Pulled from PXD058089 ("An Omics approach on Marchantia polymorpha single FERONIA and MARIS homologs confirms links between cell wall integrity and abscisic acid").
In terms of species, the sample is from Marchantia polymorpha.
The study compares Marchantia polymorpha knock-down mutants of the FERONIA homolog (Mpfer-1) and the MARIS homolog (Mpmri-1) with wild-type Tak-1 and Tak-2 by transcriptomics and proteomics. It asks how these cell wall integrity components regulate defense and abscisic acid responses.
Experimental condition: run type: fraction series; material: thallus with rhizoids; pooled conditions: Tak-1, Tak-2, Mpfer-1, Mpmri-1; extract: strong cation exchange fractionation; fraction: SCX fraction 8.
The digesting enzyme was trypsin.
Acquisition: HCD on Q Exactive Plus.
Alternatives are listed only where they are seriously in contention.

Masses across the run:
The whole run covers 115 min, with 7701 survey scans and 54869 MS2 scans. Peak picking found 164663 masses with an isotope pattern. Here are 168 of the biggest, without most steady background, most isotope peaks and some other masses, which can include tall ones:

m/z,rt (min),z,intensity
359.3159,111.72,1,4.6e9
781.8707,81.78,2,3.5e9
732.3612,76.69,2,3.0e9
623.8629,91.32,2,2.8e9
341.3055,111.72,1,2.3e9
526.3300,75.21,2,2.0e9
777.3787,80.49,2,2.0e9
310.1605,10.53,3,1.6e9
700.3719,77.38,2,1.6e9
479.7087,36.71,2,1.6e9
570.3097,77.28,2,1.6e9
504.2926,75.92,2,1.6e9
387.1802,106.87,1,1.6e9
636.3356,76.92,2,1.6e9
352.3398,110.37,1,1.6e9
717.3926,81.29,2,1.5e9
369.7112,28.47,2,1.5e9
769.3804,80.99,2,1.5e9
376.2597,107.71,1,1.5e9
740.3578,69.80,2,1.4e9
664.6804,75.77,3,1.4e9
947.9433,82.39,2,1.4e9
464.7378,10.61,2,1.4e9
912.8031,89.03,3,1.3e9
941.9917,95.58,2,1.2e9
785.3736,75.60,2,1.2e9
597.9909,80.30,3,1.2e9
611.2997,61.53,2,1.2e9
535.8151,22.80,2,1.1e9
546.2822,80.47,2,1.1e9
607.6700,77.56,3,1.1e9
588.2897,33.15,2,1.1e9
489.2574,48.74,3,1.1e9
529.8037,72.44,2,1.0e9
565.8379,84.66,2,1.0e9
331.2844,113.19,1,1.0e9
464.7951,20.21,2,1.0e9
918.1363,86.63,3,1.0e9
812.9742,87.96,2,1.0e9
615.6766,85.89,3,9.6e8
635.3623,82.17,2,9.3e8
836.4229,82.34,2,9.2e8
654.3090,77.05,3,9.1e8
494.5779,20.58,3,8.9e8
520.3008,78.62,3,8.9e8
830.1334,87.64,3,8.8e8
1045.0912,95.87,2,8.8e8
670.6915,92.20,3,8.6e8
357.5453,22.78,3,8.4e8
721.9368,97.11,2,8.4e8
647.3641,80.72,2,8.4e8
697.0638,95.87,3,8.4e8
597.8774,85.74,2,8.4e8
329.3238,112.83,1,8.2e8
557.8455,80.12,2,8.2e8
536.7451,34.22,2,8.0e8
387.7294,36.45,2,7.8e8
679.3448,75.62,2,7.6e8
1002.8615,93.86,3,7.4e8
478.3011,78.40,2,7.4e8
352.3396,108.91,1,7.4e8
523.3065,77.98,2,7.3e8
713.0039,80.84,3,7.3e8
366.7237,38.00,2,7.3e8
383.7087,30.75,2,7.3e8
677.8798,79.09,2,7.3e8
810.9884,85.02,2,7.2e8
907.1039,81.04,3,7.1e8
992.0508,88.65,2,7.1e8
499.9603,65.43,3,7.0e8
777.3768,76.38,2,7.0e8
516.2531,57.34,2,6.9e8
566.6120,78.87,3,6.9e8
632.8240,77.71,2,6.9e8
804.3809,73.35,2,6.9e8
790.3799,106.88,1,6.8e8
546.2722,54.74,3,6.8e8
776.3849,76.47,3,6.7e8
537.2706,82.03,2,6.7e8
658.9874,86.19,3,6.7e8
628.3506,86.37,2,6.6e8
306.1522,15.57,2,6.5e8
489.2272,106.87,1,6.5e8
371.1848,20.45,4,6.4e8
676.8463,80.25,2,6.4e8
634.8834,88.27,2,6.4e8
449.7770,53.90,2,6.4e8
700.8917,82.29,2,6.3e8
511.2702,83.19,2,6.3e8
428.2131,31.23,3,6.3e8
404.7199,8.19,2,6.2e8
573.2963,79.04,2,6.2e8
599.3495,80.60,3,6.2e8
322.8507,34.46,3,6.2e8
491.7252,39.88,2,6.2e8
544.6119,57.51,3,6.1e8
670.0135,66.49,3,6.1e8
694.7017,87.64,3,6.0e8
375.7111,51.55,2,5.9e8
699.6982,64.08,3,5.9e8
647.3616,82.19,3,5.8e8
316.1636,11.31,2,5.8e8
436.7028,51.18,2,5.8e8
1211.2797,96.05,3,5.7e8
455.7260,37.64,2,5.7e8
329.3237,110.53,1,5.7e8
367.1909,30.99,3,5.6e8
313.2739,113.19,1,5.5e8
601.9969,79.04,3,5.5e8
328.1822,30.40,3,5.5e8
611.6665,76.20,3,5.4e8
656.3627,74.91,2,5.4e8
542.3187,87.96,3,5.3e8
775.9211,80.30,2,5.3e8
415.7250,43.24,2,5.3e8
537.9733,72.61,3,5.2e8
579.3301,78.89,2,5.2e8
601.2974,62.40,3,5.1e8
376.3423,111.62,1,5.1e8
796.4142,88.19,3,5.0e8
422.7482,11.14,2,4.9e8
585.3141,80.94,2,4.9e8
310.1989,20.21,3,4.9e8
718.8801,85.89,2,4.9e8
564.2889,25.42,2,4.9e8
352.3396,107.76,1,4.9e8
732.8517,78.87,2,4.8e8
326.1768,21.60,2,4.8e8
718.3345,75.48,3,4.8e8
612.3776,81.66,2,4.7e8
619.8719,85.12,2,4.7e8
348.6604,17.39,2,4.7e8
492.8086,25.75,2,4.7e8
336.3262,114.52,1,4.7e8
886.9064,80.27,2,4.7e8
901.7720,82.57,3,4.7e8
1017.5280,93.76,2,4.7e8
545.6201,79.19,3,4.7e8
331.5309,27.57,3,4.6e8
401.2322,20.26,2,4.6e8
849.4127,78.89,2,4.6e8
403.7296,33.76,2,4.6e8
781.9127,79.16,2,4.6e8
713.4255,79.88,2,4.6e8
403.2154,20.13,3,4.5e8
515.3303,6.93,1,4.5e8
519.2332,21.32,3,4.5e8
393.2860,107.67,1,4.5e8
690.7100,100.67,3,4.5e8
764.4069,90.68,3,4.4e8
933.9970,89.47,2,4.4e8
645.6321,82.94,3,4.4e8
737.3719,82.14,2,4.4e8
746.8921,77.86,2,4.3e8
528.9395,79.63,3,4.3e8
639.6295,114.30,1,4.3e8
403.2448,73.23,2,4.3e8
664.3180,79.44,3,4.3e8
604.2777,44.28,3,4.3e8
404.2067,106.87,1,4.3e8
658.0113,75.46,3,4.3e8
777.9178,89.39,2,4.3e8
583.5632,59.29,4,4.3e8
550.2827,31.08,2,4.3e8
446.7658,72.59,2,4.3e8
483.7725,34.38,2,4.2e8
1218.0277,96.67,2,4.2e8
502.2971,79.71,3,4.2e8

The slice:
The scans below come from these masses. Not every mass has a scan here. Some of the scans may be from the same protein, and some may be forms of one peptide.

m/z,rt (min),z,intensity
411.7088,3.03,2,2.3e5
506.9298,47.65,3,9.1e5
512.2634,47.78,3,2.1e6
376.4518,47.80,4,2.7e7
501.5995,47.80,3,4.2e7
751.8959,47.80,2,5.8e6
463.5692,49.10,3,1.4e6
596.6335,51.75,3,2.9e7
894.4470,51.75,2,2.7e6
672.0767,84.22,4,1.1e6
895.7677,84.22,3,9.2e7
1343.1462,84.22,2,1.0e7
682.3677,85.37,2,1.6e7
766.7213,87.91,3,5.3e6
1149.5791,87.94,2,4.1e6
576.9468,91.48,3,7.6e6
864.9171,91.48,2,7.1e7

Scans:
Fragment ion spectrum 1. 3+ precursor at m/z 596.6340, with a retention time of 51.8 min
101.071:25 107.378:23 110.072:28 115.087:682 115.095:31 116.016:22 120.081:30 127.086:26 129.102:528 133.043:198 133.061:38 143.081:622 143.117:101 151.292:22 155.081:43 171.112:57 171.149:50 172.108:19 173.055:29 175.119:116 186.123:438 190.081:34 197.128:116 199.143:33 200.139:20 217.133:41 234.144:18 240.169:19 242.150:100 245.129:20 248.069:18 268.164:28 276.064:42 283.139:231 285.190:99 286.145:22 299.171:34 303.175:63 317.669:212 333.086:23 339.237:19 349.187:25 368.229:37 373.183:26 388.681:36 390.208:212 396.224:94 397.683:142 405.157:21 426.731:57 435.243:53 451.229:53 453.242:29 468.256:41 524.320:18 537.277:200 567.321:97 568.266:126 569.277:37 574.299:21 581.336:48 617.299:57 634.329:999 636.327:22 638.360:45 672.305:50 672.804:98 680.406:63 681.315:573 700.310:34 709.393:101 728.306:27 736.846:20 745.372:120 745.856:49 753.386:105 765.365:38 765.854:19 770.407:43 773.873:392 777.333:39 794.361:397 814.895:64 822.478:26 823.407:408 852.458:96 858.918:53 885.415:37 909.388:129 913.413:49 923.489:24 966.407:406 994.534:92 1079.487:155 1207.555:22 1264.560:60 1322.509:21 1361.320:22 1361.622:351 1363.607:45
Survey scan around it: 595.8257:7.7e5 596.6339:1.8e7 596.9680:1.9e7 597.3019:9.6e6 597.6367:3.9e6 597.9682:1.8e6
First choice: AAVGKPGQLGDC(+57.02)PFSQR 99%
Source protein: GST N-terminal domain-containing protein (AXG93_2884s1010, A0A176WL13)
Ion assignments: 175.119 (y1); 303.175 (y2); 390.208 (y3); 537.277 (y4); 634.329 (y5); 317.669 (y5++); 794.361 (y6); 397.683 (y6++); 909.388 (y7); 966.407 (y8); 1079.487 (y9); 1207.555 (y10); 1264.560 (y11); 1361.622 (y12); 681.315 (y12++); 773.873 (y14++); 823.407 (y15++); 858.918 (y16++); 143.081 (b2); 242.150 (b3); 299.171 (b4); 524.320 (b6); 581.336 (b7); 709.393 (b8); 822.478 (b9); 994.534 (b11); 373.183 (y3-NH3); 617.299 (y5-NH3); 777.333 (y6-NH3); 388.681 (y6-H2O++); 672.305 (y12-H2O++); 672.804 (y12-NH3++); 736.846 (y13-NH3++); 765.365 (y14-NH3++); 814.895 (y15-NH3++); 569.277 (b12-NH3++); 115.087 (a2); 127.086 (int. PG-CO); 143.117 (int. AV-CO); 155.081 (int. PG); 171.112 (int. AV); 173.055 (int. GD); 186.123 (int. GK); 217.133 (int. PF-CO); 245.129 (int. PF); 248.069 (int. DC(+57.02)-CO); 276.064 (int. DC(+57.02)); 283.139 (int. PGQ); 285.190 (int. VGK); 333.086 (int. GDC(+57.02)); 396.224 (int. PGQL); 405.157 (int. C(+57.02)PF); 453.242 (int. PGQLG); 101.071 (imm Q); 120.081 (imm F); 133.043 (imm C(cam))

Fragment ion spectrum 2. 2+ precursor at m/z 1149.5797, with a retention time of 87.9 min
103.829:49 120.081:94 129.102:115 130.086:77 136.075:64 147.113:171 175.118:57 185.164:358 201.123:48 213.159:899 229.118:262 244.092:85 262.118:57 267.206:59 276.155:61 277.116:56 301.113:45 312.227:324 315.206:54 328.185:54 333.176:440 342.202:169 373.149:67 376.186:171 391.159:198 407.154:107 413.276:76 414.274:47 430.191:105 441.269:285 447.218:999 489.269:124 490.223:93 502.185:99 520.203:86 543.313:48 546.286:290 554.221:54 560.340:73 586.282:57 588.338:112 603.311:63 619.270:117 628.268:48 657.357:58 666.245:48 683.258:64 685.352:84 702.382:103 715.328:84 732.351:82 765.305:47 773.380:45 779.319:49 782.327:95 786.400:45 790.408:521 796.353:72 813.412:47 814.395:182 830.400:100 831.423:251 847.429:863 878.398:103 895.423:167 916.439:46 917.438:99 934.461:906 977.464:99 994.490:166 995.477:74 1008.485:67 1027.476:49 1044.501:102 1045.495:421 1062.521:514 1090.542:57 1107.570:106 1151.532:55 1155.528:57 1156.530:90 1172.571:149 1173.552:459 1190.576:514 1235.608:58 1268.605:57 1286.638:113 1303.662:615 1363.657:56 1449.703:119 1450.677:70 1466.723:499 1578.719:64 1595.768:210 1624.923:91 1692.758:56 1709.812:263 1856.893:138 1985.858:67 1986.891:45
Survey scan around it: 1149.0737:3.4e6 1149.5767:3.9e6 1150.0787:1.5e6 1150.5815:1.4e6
First choice: VLVEFNEYLQQSGPFVNGEK selected as M+1 99%
Source protein: GST N-terminal domain-containing protein (AXG93_2884s1010, A0A176WL13)
Ion assignments: 147.113 (y1); 276.155 (y2); 333.176 (y3); 447.218 (y4); 546.286 (y5); 790.408 (y7); 847.429 (y8); 934.461 (y9); 1062.521 (y10); 1190.576 (y11); 1303.662 (y12); 1466.723 (y13); 1595.768 (y14); 1709.812 (y15); 1856.893 (y16); 213.159 (b2); 312.227 (b3); 441.269 (b4); 588.338 (b5); 702.382 (b6); 831.423 (b7); 994.490 (b8); 1107.570 (b9); 129.102 (y1-H2O); 130.086 (y1-NH3); 430.191 (y4-NH3); 773.380 (y7-NH3); 830.400 (y8-NH3); 917.438 (y9-NH3); 1044.501 (y10-H2O); 1045.495 (y10-NH3); 1172.571 (y11-H2O); 1173.552 (y11-NH3); 1286.638 (y12-NH3); 1449.703 (y13-NH3); 685.352 (b6-NH3); 813.412 (b7-H2O); 814.395 (b7-NH3); 977.464 (b8-NH3); 1090.542 (b9-NH3); 185.164 (a2); 413.276 (a4); 560.340 (a5); 201.123 (int. VE-CO); 229.118 (int. VE); 244.092 (int. NE); 262.118 (int. FN); 277.116 (int. EF); 301.113 (int. NGE); 342.202 (int. LVE); 373.149 (int. EFN-H2O); 376.186 (int. VEF); 391.159 (int. EFN); 407.154 (int. NEY); 489.269 (int. LVEF); 520.203 (int. EFNE); 554.221 (int. FNEY); 120.081 (imm F); 136.075 (imm Y)

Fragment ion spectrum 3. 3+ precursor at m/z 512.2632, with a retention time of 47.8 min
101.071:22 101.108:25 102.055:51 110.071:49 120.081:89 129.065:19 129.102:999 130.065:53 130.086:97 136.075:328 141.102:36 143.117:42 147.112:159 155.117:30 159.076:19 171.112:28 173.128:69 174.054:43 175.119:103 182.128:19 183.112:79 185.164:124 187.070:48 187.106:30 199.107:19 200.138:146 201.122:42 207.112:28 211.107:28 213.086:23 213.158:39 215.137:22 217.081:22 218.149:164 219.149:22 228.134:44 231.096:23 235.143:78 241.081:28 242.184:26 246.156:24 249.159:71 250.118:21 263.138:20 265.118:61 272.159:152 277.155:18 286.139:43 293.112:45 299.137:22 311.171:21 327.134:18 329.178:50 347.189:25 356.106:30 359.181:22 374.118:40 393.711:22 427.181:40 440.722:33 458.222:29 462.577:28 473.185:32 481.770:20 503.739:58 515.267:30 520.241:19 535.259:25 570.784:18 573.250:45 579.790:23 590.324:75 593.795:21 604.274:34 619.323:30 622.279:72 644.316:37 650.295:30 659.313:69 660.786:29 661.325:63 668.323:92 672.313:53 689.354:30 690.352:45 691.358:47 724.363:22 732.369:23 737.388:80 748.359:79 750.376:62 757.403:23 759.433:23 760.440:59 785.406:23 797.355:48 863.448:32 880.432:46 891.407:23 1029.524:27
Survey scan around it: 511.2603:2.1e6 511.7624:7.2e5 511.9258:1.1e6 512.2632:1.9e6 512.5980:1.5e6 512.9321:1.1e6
First choice: AKEEDVIKGW(+31.99)EAK 85%; else another sequence or form 15%
Source protein: GST N-terminal domain-containing protein (AXG93_2884s1010, A0A176WL13)
Ion assignments: 147.112 (y1); 218.149 (y2); 347.189 (y3); 622.279 (y5); 750.376 (y6); 863.448 (y7); 481.770 (y8++); 668.323 (y11++); 732.369 (y12++); 200.138 (b2); 329.178 (b3); 458.222 (b4); 573.250 (b5); 672.313 (b6); 785.406 (b7); 659.313 (b11++); 129.102 (y1-H2O); 130.086 (y1-NH3); 201.122 (y2-NH3); 604.274 (y5-H2O); 182.128 (b2-H2O); 183.112 (b2-NH3); 311.171 (b3-H2O); 757.403 (a7); 356.106 (int. EED-H2O); 374.118 (int. EED); 473.185 (int. EEDV); 101.108 (imm K); 102.055 (imm E)

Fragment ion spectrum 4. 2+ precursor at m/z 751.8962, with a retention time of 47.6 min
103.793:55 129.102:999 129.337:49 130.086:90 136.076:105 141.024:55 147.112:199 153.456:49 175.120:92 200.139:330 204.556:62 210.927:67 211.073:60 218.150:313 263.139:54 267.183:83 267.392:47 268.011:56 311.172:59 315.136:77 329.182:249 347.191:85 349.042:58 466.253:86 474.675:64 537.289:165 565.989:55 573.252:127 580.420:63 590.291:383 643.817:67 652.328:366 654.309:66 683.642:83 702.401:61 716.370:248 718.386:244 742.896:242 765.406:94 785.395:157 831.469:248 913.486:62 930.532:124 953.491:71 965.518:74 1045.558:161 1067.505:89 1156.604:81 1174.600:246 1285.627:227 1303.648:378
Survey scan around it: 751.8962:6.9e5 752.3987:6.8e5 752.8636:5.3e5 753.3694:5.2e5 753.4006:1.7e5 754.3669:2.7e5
Against scan 3, this peptide measures about 31.99 Da lighter. Shared peaks include that scan's b2, b3, b5, b7, y1, y2 and y3. Moved by the same mass, divided by the ion's charge: that scan's y5 to 590.291, y6 to 718.386, y7 to 831.469, y11++ to 652.328, y12++ to 716.370.
First choice: AKEEDVIKGWEAK 99%
Source protein: GST N-terminal domain-containing protein (AXG93_2884s1010, A0A176WL13)
Ion assignments: 147.112 (y1); 218.150 (y2); 347.191 (y3); 590.291 (y5); 718.386 (y6); 831.469 (y7); 930.532 (y8); 1045.558 (y9); 1174.600 (y10); 1303.648 (y11); 652.328 (y11++); 716.370 (y12++); 200.139 (b2); 329.182 (b3); 573.252 (b5); 785.395 (b7); 913.486 (b8); 1156.604 (b10); 1285.627 (b11); 129.102 (y1-H2O); 130.086 (y1-NH3); 643.817 (y11-NH3++); 311.172 (b3-H2O); 654.309 (b6-H2O); 953.491 (b9-NH3); 742.896 (prec-H2O++)

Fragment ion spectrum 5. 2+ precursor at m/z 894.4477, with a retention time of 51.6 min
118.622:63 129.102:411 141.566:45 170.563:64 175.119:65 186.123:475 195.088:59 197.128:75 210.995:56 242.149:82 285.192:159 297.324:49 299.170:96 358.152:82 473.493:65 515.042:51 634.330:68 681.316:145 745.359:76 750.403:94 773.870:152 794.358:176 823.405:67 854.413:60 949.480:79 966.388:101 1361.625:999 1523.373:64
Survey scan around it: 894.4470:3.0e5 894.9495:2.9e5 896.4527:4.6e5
The same neutral mass as scan 1, in a different charge state and at about the same time. Shared peaks include scan 1's b4, y1, y5, y6, y12, y12++, y14++ and y15++.
First choice: AAVGKPGQLGDC(+57.02)PFSQR 90%
Source protein: GST N-terminal domain-containing protein (AXG93_2884s1010, A0A176WL13)
Ion assignments: 175.119 (y1); 634.330 (y5); 794.358 (y6); 1361.625 (y12); 681.316 (y12++); 745.359 (y13++); 773.870 (y14++); 823.405 (y15++); 242.149 (b3); 299.170 (b4); 186.123 (int. GK); 285.192 (int. VGK)

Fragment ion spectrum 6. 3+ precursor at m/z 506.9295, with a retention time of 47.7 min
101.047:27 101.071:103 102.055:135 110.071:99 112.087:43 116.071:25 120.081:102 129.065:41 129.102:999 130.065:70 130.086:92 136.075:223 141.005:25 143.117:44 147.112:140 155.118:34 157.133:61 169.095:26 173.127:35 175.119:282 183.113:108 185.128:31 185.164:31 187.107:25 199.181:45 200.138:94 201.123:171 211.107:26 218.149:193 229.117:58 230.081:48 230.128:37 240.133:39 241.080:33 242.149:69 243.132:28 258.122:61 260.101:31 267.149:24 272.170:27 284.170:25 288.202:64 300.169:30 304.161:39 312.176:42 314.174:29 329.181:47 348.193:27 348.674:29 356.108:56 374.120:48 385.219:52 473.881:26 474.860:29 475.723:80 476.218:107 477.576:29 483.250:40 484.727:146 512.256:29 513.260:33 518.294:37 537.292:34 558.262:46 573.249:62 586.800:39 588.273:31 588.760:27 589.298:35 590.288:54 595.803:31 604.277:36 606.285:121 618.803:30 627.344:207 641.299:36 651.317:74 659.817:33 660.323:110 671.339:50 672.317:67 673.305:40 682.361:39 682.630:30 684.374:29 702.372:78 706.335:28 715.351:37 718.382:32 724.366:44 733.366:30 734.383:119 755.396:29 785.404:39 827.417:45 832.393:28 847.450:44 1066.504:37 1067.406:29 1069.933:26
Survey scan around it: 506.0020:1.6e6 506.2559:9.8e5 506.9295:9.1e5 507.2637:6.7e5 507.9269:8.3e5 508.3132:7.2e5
Against scan 4, the neutral mass is about 15.99 Da heavier. The peaks in common include scan 4's b2, b3, b5, b7, y1 and y2. Moved by the same mass, divided by the ion's charge: scan 4's y5 to 606.285, y6 to 734.383, y11++ to 660.323, y12++ to 724.366.
First choice: AKEEDVIKGW(+15.99)EAK 75%; else another sequence or form 25%
Source protein: GST N-terminal domain-containing protein (AXG93_2884s1010, A0A176WL13), if the peptide is right
Ion assignments: 147.112 (y1); 218.149 (y2); 606.285 (y5); 734.383 (y6); 595.803 (y10++); 660.323 (y11++); 724.366 (y12++); 483.250 (y12+++); 200.138 (b2); 329.181 (b3); 573.249 (b5); 672.317 (b6); 785.404 (b7); 586.800 (b10++); 651.317 (b11++); 129.102 (y1-H2O); 130.086 (y1-NH3); 201.123 (y2-NH3); 588.273 (y5-H2O); 183.113 (b2-NH3); 356.108 (int. EED-H2O); 374.120 (int. EED); 102.055 (imm E)

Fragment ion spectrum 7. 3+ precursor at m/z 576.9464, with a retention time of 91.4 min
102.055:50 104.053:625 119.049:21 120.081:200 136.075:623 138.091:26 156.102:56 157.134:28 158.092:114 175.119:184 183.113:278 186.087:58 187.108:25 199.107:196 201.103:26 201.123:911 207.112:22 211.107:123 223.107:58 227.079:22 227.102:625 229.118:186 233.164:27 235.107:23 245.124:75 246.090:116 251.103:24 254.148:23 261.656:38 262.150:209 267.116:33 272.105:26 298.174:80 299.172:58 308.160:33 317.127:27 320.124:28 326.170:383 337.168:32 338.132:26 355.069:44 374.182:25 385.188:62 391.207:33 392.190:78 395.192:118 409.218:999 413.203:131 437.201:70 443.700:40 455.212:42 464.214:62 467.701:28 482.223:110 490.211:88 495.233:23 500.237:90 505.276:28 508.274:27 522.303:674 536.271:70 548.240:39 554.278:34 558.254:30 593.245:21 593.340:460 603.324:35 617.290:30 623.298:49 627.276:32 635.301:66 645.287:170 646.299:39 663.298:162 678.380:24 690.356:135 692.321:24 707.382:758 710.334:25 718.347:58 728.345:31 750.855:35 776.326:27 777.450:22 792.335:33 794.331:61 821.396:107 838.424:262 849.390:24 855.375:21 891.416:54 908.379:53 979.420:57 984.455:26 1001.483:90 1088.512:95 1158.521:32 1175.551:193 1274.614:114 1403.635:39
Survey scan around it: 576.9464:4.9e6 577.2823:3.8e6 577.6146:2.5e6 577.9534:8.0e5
First choice: EVPEVSSYMNALFSR 99%
Source protein: GST N-terminal domain-containing protein (AXG93_2884s1010, A0A176WL13)
Ion assignments: 175.119 (y1); 262.150 (y2); 409.218 (y3); 522.303 (y4); 261.656 (y4++); 593.340 (y5); 707.382 (y6); 838.424 (y7); 1001.483 (y8); 1088.512 (y9); 1175.551 (y10); 1274.614 (y11); 750.855 (y13++); 229.118 (b2); 326.170 (b3); 455.212 (b4); 554.278 (b5); 728.345 (b7); 891.416 (b8); 158.092 (y1-NH3); 245.124 (y2-NH3); 391.207 (y3-H2O); 392.190 (y3-NH3); 505.276 (y4-NH3); 690.356 (y6-NH3); 821.396 (y7-NH3); 984.455 (y8-NH3); 1158.521 (y10-NH3); 211.107 (b2-H2O); 308.160 (b3-H2O); 437.201 (b4-H2O); 536.271 (b5-H2O); 623.298 (b6-H2O); 710.334 (b7-H2O); 102.055 (a1); 201.123 (a2); 298.174 (a3); 186.087 (int. NA); 187.108 (int. VS); 199.107 (int. PE-CO); 207.112 (int. FS-CO); 223.107 (int. SY-CO); 227.102 (int. PE); 235.107 (int. FS); 246.090 (int. MN); 251.103 (int. SY); 299.172 (int. NAL); 317.127 (int. MNA); 320.124 (int. SSY-H2O); 338.132 (int. SSY); 413.203 (int. PEVS); 500.237 (int. PEVSS); 663.298 (int. PEVSSY); 104.053 (imm M); 120.081 (imm F); 136.075 (imm Y)

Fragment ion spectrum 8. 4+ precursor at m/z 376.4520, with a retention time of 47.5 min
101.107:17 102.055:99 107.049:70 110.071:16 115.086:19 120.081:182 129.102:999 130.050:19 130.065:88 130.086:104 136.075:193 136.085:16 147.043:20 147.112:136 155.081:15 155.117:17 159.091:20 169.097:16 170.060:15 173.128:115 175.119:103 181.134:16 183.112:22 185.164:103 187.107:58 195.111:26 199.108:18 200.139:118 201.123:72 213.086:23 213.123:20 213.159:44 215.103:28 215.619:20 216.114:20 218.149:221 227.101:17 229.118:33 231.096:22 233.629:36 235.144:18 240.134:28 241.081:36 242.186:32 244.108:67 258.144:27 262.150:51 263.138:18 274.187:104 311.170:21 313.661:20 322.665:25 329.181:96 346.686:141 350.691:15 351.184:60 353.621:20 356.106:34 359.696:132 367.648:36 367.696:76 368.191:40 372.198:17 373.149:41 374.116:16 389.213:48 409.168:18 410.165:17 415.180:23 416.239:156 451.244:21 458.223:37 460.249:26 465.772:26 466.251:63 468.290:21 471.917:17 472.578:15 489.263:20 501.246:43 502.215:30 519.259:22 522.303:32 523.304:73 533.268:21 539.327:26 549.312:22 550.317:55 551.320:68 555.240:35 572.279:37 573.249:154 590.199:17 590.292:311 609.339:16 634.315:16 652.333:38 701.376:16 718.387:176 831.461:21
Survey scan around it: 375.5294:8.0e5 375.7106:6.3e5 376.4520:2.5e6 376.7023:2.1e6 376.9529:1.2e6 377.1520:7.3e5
The same neutral mass as scan 4, in a different charge state and at about the same time. Shared peaks include that scan's b2, b3, b5, y1, y2, y5, y6 and y11++.
First choice: AKEEDVIKGWEAK 99%
Source protein: GST N-terminal domain-containing protein (AXG93_2884s1010, A0A176WL13)
Ion assignments: 147.112 (y1); 218.149 (y2); 533.268 (y4); 590.292 (y5); 718.387 (y6); 359.696 (y6++); 240.134 (y6+++); 416.239 (y7++); 465.772 (y8++); 652.333 (y11++); 200.139 (b2); 329.181 (b3); 458.223 (b4); 573.249 (b5); 129.102 (y1-H2O); 130.086 (y1-NH3); 201.123 (y2-NH3); 572.279 (y5-H2O); 350.691 (y6-H2O++); 351.184 (y6-NH3++); 183.112 (b2-NH3); 311.170 (b3-H2O); 555.240 (b5-H2O); 634.315 (b11-H2O++); 372.198 (prec-NH3++++); 356.106 (int. EED-H2O); 373.149 (int. GWE); 374.116 (int. EED); 501.246 (int. KGWE); 502.215 (int. KEED); 101.107 (imm K); 102.055 (imm E); 159.091 (imm W)

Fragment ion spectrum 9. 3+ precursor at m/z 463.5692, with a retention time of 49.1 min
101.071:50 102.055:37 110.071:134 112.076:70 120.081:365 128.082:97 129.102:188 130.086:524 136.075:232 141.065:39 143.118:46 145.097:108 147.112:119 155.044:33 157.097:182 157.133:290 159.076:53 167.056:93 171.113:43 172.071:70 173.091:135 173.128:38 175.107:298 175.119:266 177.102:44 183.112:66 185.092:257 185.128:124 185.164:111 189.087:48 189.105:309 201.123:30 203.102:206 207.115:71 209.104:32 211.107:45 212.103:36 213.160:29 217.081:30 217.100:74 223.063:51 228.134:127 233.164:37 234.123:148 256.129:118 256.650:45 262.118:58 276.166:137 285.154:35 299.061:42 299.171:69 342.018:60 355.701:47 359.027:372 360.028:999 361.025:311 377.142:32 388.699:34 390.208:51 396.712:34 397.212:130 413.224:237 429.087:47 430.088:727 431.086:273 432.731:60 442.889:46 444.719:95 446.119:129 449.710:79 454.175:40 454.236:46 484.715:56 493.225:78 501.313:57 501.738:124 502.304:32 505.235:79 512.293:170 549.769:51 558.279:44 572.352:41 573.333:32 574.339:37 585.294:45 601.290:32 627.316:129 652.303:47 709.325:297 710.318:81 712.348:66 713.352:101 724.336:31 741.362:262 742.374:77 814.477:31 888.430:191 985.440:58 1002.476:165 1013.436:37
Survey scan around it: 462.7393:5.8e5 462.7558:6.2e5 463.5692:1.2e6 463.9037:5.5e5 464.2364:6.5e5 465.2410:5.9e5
First choice: TTALNFNDVHTR 99%
Source protein: Replication factor C subunit 1 (AXG93_4697s1070, A0A176VQ97)
Ion assignments: 175.119 (y1); 276.166 (y2); 413.224 (y3); 207.115 (y3++); 512.293 (y4); 256.650 (y4++); 627.316 (y5); 741.362 (y6); 888.430 (y7); 444.719 (y7++); 1002.476 (y8); 501.738 (y8++); 558.279 (y9++); 203.102 (b2); 724.336 (y6-NH3); 985.440 (y8-NH3); 493.225 (y8-NH3++); 549.769 (y9-NH3++); 585.294 (y10-NH3++); 185.092 (b2-H2O); 256.129 (b3-H2O); 175.107 (a2); 299.171 (int. ALN); 377.142 (int. FND); 110.071 (imm H); 120.081 (imm F)

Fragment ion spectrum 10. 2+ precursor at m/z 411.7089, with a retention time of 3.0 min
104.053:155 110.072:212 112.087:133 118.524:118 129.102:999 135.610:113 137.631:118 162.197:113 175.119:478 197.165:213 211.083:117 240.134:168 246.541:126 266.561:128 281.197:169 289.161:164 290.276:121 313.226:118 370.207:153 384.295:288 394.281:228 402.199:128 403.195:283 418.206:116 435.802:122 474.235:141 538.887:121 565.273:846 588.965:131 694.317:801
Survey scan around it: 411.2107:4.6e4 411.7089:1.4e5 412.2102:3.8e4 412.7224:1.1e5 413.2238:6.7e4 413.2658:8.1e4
First choice: KEFEGGR 99%
Source protein: Replication factor C subunit 1 (AXG93_4697s1070, A0A176VQ97)
Ion assignments: 175.119 (y1); 289.161 (y3); 418.206 (y4); 565.273 (y5); 694.317 (y6); 240.134 (b2-H2O); 403.195 (prec-NH3++); 112.087 (imm R-NH3)

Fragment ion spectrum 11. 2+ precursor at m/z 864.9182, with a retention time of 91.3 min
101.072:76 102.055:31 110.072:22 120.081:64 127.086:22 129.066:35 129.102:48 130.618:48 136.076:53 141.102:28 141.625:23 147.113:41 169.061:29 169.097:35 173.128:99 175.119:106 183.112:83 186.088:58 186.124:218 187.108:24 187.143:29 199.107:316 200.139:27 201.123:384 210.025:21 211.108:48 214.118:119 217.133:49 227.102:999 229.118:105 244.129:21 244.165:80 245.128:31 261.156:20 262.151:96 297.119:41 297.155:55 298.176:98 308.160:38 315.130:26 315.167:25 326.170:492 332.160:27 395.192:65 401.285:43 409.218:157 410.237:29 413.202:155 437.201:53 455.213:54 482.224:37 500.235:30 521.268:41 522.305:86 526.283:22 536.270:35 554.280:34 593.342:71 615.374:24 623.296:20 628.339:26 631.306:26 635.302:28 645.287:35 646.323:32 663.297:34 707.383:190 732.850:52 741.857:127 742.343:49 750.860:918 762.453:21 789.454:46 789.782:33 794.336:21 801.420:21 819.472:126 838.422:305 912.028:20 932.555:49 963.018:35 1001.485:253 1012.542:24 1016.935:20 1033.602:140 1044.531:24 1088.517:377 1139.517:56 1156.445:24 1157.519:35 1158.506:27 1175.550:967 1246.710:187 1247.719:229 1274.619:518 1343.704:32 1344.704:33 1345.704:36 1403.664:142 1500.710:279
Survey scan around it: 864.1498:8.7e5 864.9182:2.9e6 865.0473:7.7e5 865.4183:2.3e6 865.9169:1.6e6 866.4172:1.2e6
Same neutral mass as scan 7, at another charge and at about the same time. Shared peaks include scan 7's y5, y6, y7, y8, y9, y10, y11 and y13++.
First choice: EVPEVSSYMNALFSR 99%
Source protein: GST N-terminal domain-containing protein (AXG93_2884s1010, A0A176WL13)
Ion assignments: 175.119 (y1); 262.151 (y2); 409.218 (y3); 522.305 (y4); 593.342 (y5); 707.383 (y6); 838.422 (y7); 1001.485 (y8); 1088.517 (y9); 1175.550 (y10); 1274.619 (y11); 1403.664 (y12); 1500.710 (y13); 750.860 (y13++); 229.118 (b2); 326.170 (b3); 455.213 (b4); 554.280 (b5); 741.857 (y13-H2O++); 742.343 (y13-NH3++); 211.108 (b2-H2O); 308.160 (b3-H2O); 437.201 (b4-H2O); 536.270 (b5-H2O); 102.055 (a1); 201.123 (a2); 298.176 (a3); 526.283 (a5); 169.097 (int. VS-H2O); 186.088 (int. NA); 187.108 (int. VS); 199.107 (int. PE-CO); 227.102 (int. PE); 413.202 (int. PEVS); 500.235 (int. PEVSS); 663.297 (int. PEVSSY); 120.081 (imm F); 136.076 (imm Y)

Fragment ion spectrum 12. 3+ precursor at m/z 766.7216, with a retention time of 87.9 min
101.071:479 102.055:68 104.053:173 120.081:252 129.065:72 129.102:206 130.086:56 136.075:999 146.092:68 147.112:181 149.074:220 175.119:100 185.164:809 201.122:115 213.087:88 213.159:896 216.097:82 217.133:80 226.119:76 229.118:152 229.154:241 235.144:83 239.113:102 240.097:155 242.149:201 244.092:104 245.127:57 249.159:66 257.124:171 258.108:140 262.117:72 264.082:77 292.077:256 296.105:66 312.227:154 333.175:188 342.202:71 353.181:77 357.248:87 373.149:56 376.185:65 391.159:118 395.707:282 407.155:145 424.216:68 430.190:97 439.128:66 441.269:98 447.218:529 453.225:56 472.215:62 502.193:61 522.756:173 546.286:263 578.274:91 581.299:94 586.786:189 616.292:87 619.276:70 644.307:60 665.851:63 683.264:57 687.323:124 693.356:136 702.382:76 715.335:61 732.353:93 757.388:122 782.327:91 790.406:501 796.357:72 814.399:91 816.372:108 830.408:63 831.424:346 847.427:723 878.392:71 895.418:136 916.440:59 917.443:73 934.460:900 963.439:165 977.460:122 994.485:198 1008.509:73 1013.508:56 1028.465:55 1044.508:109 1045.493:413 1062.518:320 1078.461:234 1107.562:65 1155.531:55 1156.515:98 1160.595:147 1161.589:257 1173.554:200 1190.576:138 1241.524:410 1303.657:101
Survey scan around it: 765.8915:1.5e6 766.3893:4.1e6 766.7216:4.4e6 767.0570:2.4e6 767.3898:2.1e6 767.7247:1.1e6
First choice: VLVEFNEYLQQSGPFVNGEK selected as M+1 99%
Source protein: GST N-terminal domain-containing protein (AXG93_2884s1010, A0A176WL13)
Ion assignments: 147.112 (y1); 333.175 (y3); 447.218 (y4); 546.286 (y5); 693.356 (y6); 790.406 (y7); 395.707 (y7++); 847.427 (y8); 424.216 (y8++); 934.460 (y9); 1062.518 (y10); 1190.576 (y11); 1303.657 (y12); 213.159 (b2); 312.227 (b3); 441.269 (b4); 702.382 (b6); 831.424 (b7); 994.485 (b8); 1107.562 (b9); 129.102 (y1-H2O); 130.086 (y1-NH3); 430.190 (y4-NH3); 830.408 (y8-NH3); 916.440 (y9-H2O); 1044.508 (y10-H2O); 1045.493 (y10-NH3); 522.756 (y10-H2O++); 1173.554 (y11-NH3); 586.786 (y11-H2O++); 814.399 (b7-NH3); 977.460 (b8-NH3); 185.164 (a2); 201.122 (int. VE-CO); 216.097 (int. QS); 217.133 (int. PF-CO); 229.118 (int. VE); 242.149 (int. LQ); 244.092 (int. NE); 245.127 (int. PF); 257.124 (int. QQ); 262.117 (int. FN); 342.202 (int. LVE); 373.149 (int. EFN-H2O); 376.185 (int. VEF); 391.159 (int. EFN); 407.155 (int. NEY); 101.071 (imm Q); 102.055 (imm E); 120.081 (imm F); 136.075 (imm Y); 917.443 (y9-H2O 13C)

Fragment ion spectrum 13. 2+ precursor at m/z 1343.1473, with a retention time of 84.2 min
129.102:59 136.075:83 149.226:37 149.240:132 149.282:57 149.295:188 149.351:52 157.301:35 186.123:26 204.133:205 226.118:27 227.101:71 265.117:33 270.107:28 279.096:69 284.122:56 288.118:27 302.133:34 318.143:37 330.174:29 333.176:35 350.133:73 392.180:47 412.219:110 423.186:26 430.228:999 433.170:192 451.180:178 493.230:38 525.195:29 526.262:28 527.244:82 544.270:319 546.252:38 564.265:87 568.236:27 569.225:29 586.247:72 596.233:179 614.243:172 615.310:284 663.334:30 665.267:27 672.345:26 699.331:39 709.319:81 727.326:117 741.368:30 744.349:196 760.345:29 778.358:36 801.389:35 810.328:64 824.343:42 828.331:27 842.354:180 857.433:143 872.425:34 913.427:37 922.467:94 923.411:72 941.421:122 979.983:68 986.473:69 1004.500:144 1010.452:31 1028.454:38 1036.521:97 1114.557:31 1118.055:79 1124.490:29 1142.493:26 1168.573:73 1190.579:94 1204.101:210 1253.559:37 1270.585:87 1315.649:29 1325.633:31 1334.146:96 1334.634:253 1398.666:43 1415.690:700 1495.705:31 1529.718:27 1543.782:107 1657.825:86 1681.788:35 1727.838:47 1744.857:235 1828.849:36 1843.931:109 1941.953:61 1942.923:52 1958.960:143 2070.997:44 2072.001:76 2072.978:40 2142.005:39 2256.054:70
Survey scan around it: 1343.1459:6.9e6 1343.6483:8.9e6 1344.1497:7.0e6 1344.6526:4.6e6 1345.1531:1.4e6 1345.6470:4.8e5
First choice: YDATYIDVSNKPQWFLEANPEGK 99%
Source protein: GST N-terminal domain-containing protein (AXG93_2884s1010, A0A176WL13)
Ion assignments: 204.133 (y2); 333.176 (y3); 430.228 (y4); 544.270 (y5); 615.310 (y6); 744.349 (y7); 857.433 (y8); 1004.500 (y9); 1190.579 (y10); 1415.690 (y12); 1543.782 (y13); 1657.825 (y14); 1744.857 (y15); 1843.931 (y16); 922.467 (y16++); 1958.960 (y17); 979.983 (y17++); 1036.521 (y18++); 1118.055 (y19++); 1168.573 (y20++); 1204.101 (y21++); 279.096 (b2); 350.133 (b3); 451.180 (b4); 614.243 (b5); 727.326 (b6); 842.354 (b7); 941.421 (b8); 1028.454 (b9); 1142.493 (b10); 1270.585 (b11); 1495.705 (b13); 1681.788 (b14); 1828.849 (b15); 2142.005 (b18); 2256.054 (b19); 129.102 (y1-H2O); 186.123 (y2-H2O); 412.219 (y4-H2O); 526.262 (y5-H2O); 527.244 (y5-NH3); 1398.666 (y12-NH3); 1727.838 (y15-NH3); 433.170 (b4-H2O); 596.233 (b5-H2O); 709.319 (b6-H2O); 824.343 (b7-H2O); 923.411 (b8-H2O); 1010.452 (b9-H2O); 1124.490 (b10-H2O); 1253.559 (b11-NH3); 423.186 (a4); 586.247 (a5); 699.331 (a6); 913.427 (a8); 1334.146 (prec-H2O++); 1334.634 (prec-NH3++); 226.118 (int. PQ); 227.101 (int. PE); 265.117 (int. TY); 270.107 (int. DAT-H2O); 284.122 (int. PEG); 288.118 (int. DAT); 302.133 (int. DVS); 330.174 (int. SNK); 392.180 (int. YID); 493.230 (int. TYID); 672.345 (int. PQWFL); 801.389 (int. PQWFLE); 136.075 (imm Y)

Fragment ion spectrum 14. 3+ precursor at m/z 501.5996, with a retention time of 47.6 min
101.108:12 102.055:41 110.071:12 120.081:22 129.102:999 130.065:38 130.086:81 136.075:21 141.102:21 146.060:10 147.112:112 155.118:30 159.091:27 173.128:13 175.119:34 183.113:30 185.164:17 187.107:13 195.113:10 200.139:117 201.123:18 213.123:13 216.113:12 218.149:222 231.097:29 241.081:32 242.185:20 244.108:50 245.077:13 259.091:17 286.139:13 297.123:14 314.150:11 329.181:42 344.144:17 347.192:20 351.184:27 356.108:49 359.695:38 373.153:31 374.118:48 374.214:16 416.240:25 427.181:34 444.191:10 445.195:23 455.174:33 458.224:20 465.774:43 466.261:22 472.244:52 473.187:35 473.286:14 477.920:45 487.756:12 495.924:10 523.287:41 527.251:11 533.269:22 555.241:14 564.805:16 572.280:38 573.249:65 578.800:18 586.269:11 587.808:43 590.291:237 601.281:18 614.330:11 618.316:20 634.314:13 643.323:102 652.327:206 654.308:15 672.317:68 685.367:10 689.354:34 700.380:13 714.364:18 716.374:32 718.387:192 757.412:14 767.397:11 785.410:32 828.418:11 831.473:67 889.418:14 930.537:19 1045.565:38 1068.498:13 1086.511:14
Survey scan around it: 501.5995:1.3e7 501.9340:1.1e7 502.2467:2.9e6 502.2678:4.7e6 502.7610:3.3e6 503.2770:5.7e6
The same neutral mass as scan 4, at another charge and at about the same time. Shared peaks include scan 4's y3, y5, y6, y7, y8, y9, y11++ and y12++.
First choice: AKEEDVIKGWEAK 99%
Source protein: GST N-terminal domain-containing protein (AXG93_2884s1010, A0A176WL13)
Ion assignments: 147.112 (y1); 218.149 (y2); 347.192 (y3); 533.269 (y4); 590.291 (y5); 718.387 (y6); 359.695 (y6++); 831.473 (y7); 416.240 (y7++); 930.537 (y8); 465.774 (y8++); 1045.565 (y9); 523.287 (y9++); 587.808 (y10++); 652.327 (y11++); 716.374 (y12++); 477.920 (y12+++); 200.139 (b2); 329.181 (b3); 458.224 (b4); 573.249 (b5); 672.317 (b6); 785.410 (b7); 578.800 (b10++); 643.323 (b11++); 129.102 (y1-H2O); 130.086 (y1-NH3); 201.123 (y2-NH3); 572.280 (y5-H2O); 700.380 (y6-H2O); 351.184 (y6-NH3++); 183.113 (b2-NH3); 555.241 (b5-H2O); 654.308 (b6-H2O); 767.397 (b7-H2O); 634.314 (b11-H2O++); 757.412 (a7); 495.924 (prec-NH3+++); 216.113 (int. GW-CO); 231.097 (int. EE-CO); 241.081 (int. EE-H2O); 242.185 (int. IK); 244.108 (int. GW); 245.077 (int. ED); 259.091 (int. EE); 344.144 (int. EDV); 356.108 (int. EED-H2O); 373.153 (int. GWE); 374.118 (int. EED); 473.187 (int. EEDV); 101.108 (imm K); 102.055 (imm E); 159.091 (imm W)

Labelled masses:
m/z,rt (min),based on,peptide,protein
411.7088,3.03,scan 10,KEFEGGR,Replication factor C subunit 1 (A0A176VQ97)
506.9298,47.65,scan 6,AKEEDVIKGW(+15.99)EAK (uncertain),"GST N-terminal domain-containing protein (A0A176WL13), if the peptide is right"
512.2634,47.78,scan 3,AKEEDVIKGW(+31.99)EAK,GST N-terminal domain-containing protein (A0A176WL13)
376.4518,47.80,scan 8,AKEEDVIKGWEAK,GST N-terminal domain-containing protein (A0A176WL13)
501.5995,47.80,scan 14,AKEEDVIKGWEAK,GST N-terminal domain-containing protein (A0A176WL13)
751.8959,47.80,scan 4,AKEEDVIKGWEAK,GST N-terminal domain-containing protein (A0A176WL13)
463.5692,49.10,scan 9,TTALNFNDVHTR,Replication factor C subunit 1 (A0A176VQ97)
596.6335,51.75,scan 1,AAVGKPGQLGDC(+57.02)PFSQR,GST N-terminal domain-containing protein (A0A176WL13)
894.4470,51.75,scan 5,AAVGKPGQLGDC(+57.02)PFSQR,GST N-terminal domain-containing protein (A0A176WL13)
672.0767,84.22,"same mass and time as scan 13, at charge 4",YDATYIDVSNKPQWFLEANPEGK,GST N-terminal domain-containing protein (A0A176WL13)
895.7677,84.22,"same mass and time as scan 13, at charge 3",YDATYIDVSNKPQWFLEANPEGK,GST N-terminal domain-containing protein (A0A176WL13)
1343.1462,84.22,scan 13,YDATYIDVSNKPQWFLEANPEGK,GST N-terminal domain-containing protein (A0A176WL13)
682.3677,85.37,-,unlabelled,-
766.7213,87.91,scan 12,VLVEFNEYLQQSGPFVNGEK selected as M+1,GST N-terminal domain-containing protein (A0A176WL13)
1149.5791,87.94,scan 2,VLVEFNEYLQQSGPFVNGEK selected as M+1,GST N-terminal domain-containing protein (A0A176WL13)
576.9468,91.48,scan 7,EVPEVSSYMNALFSR,GST N-terminal domain-containing protein (A0A176WL13)
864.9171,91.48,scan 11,EVPEVSSYMNALFSR,GST N-terminal domain-containing protein (A0A176WL13)

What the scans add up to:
- Scans 1, 2, 3, 4, 5, 7, 8, 11, 12, 13 and 14: 5 peptides of GST N-terminal domain-containing protein (AXG93_2884s1010, A0A176WL13). These scans cover residues 85-101, 113-135, 202-221, 251-265 and 273-285 of its 289 residues. Scan 6 may belong here too.
- Scans 9 and 10: 2 peptides of Replication factor C subunit 1 (AXG93_4697s1070, A0A176VQ97). These scans cover residues 708-719 and 872-878 of its 1159 residues.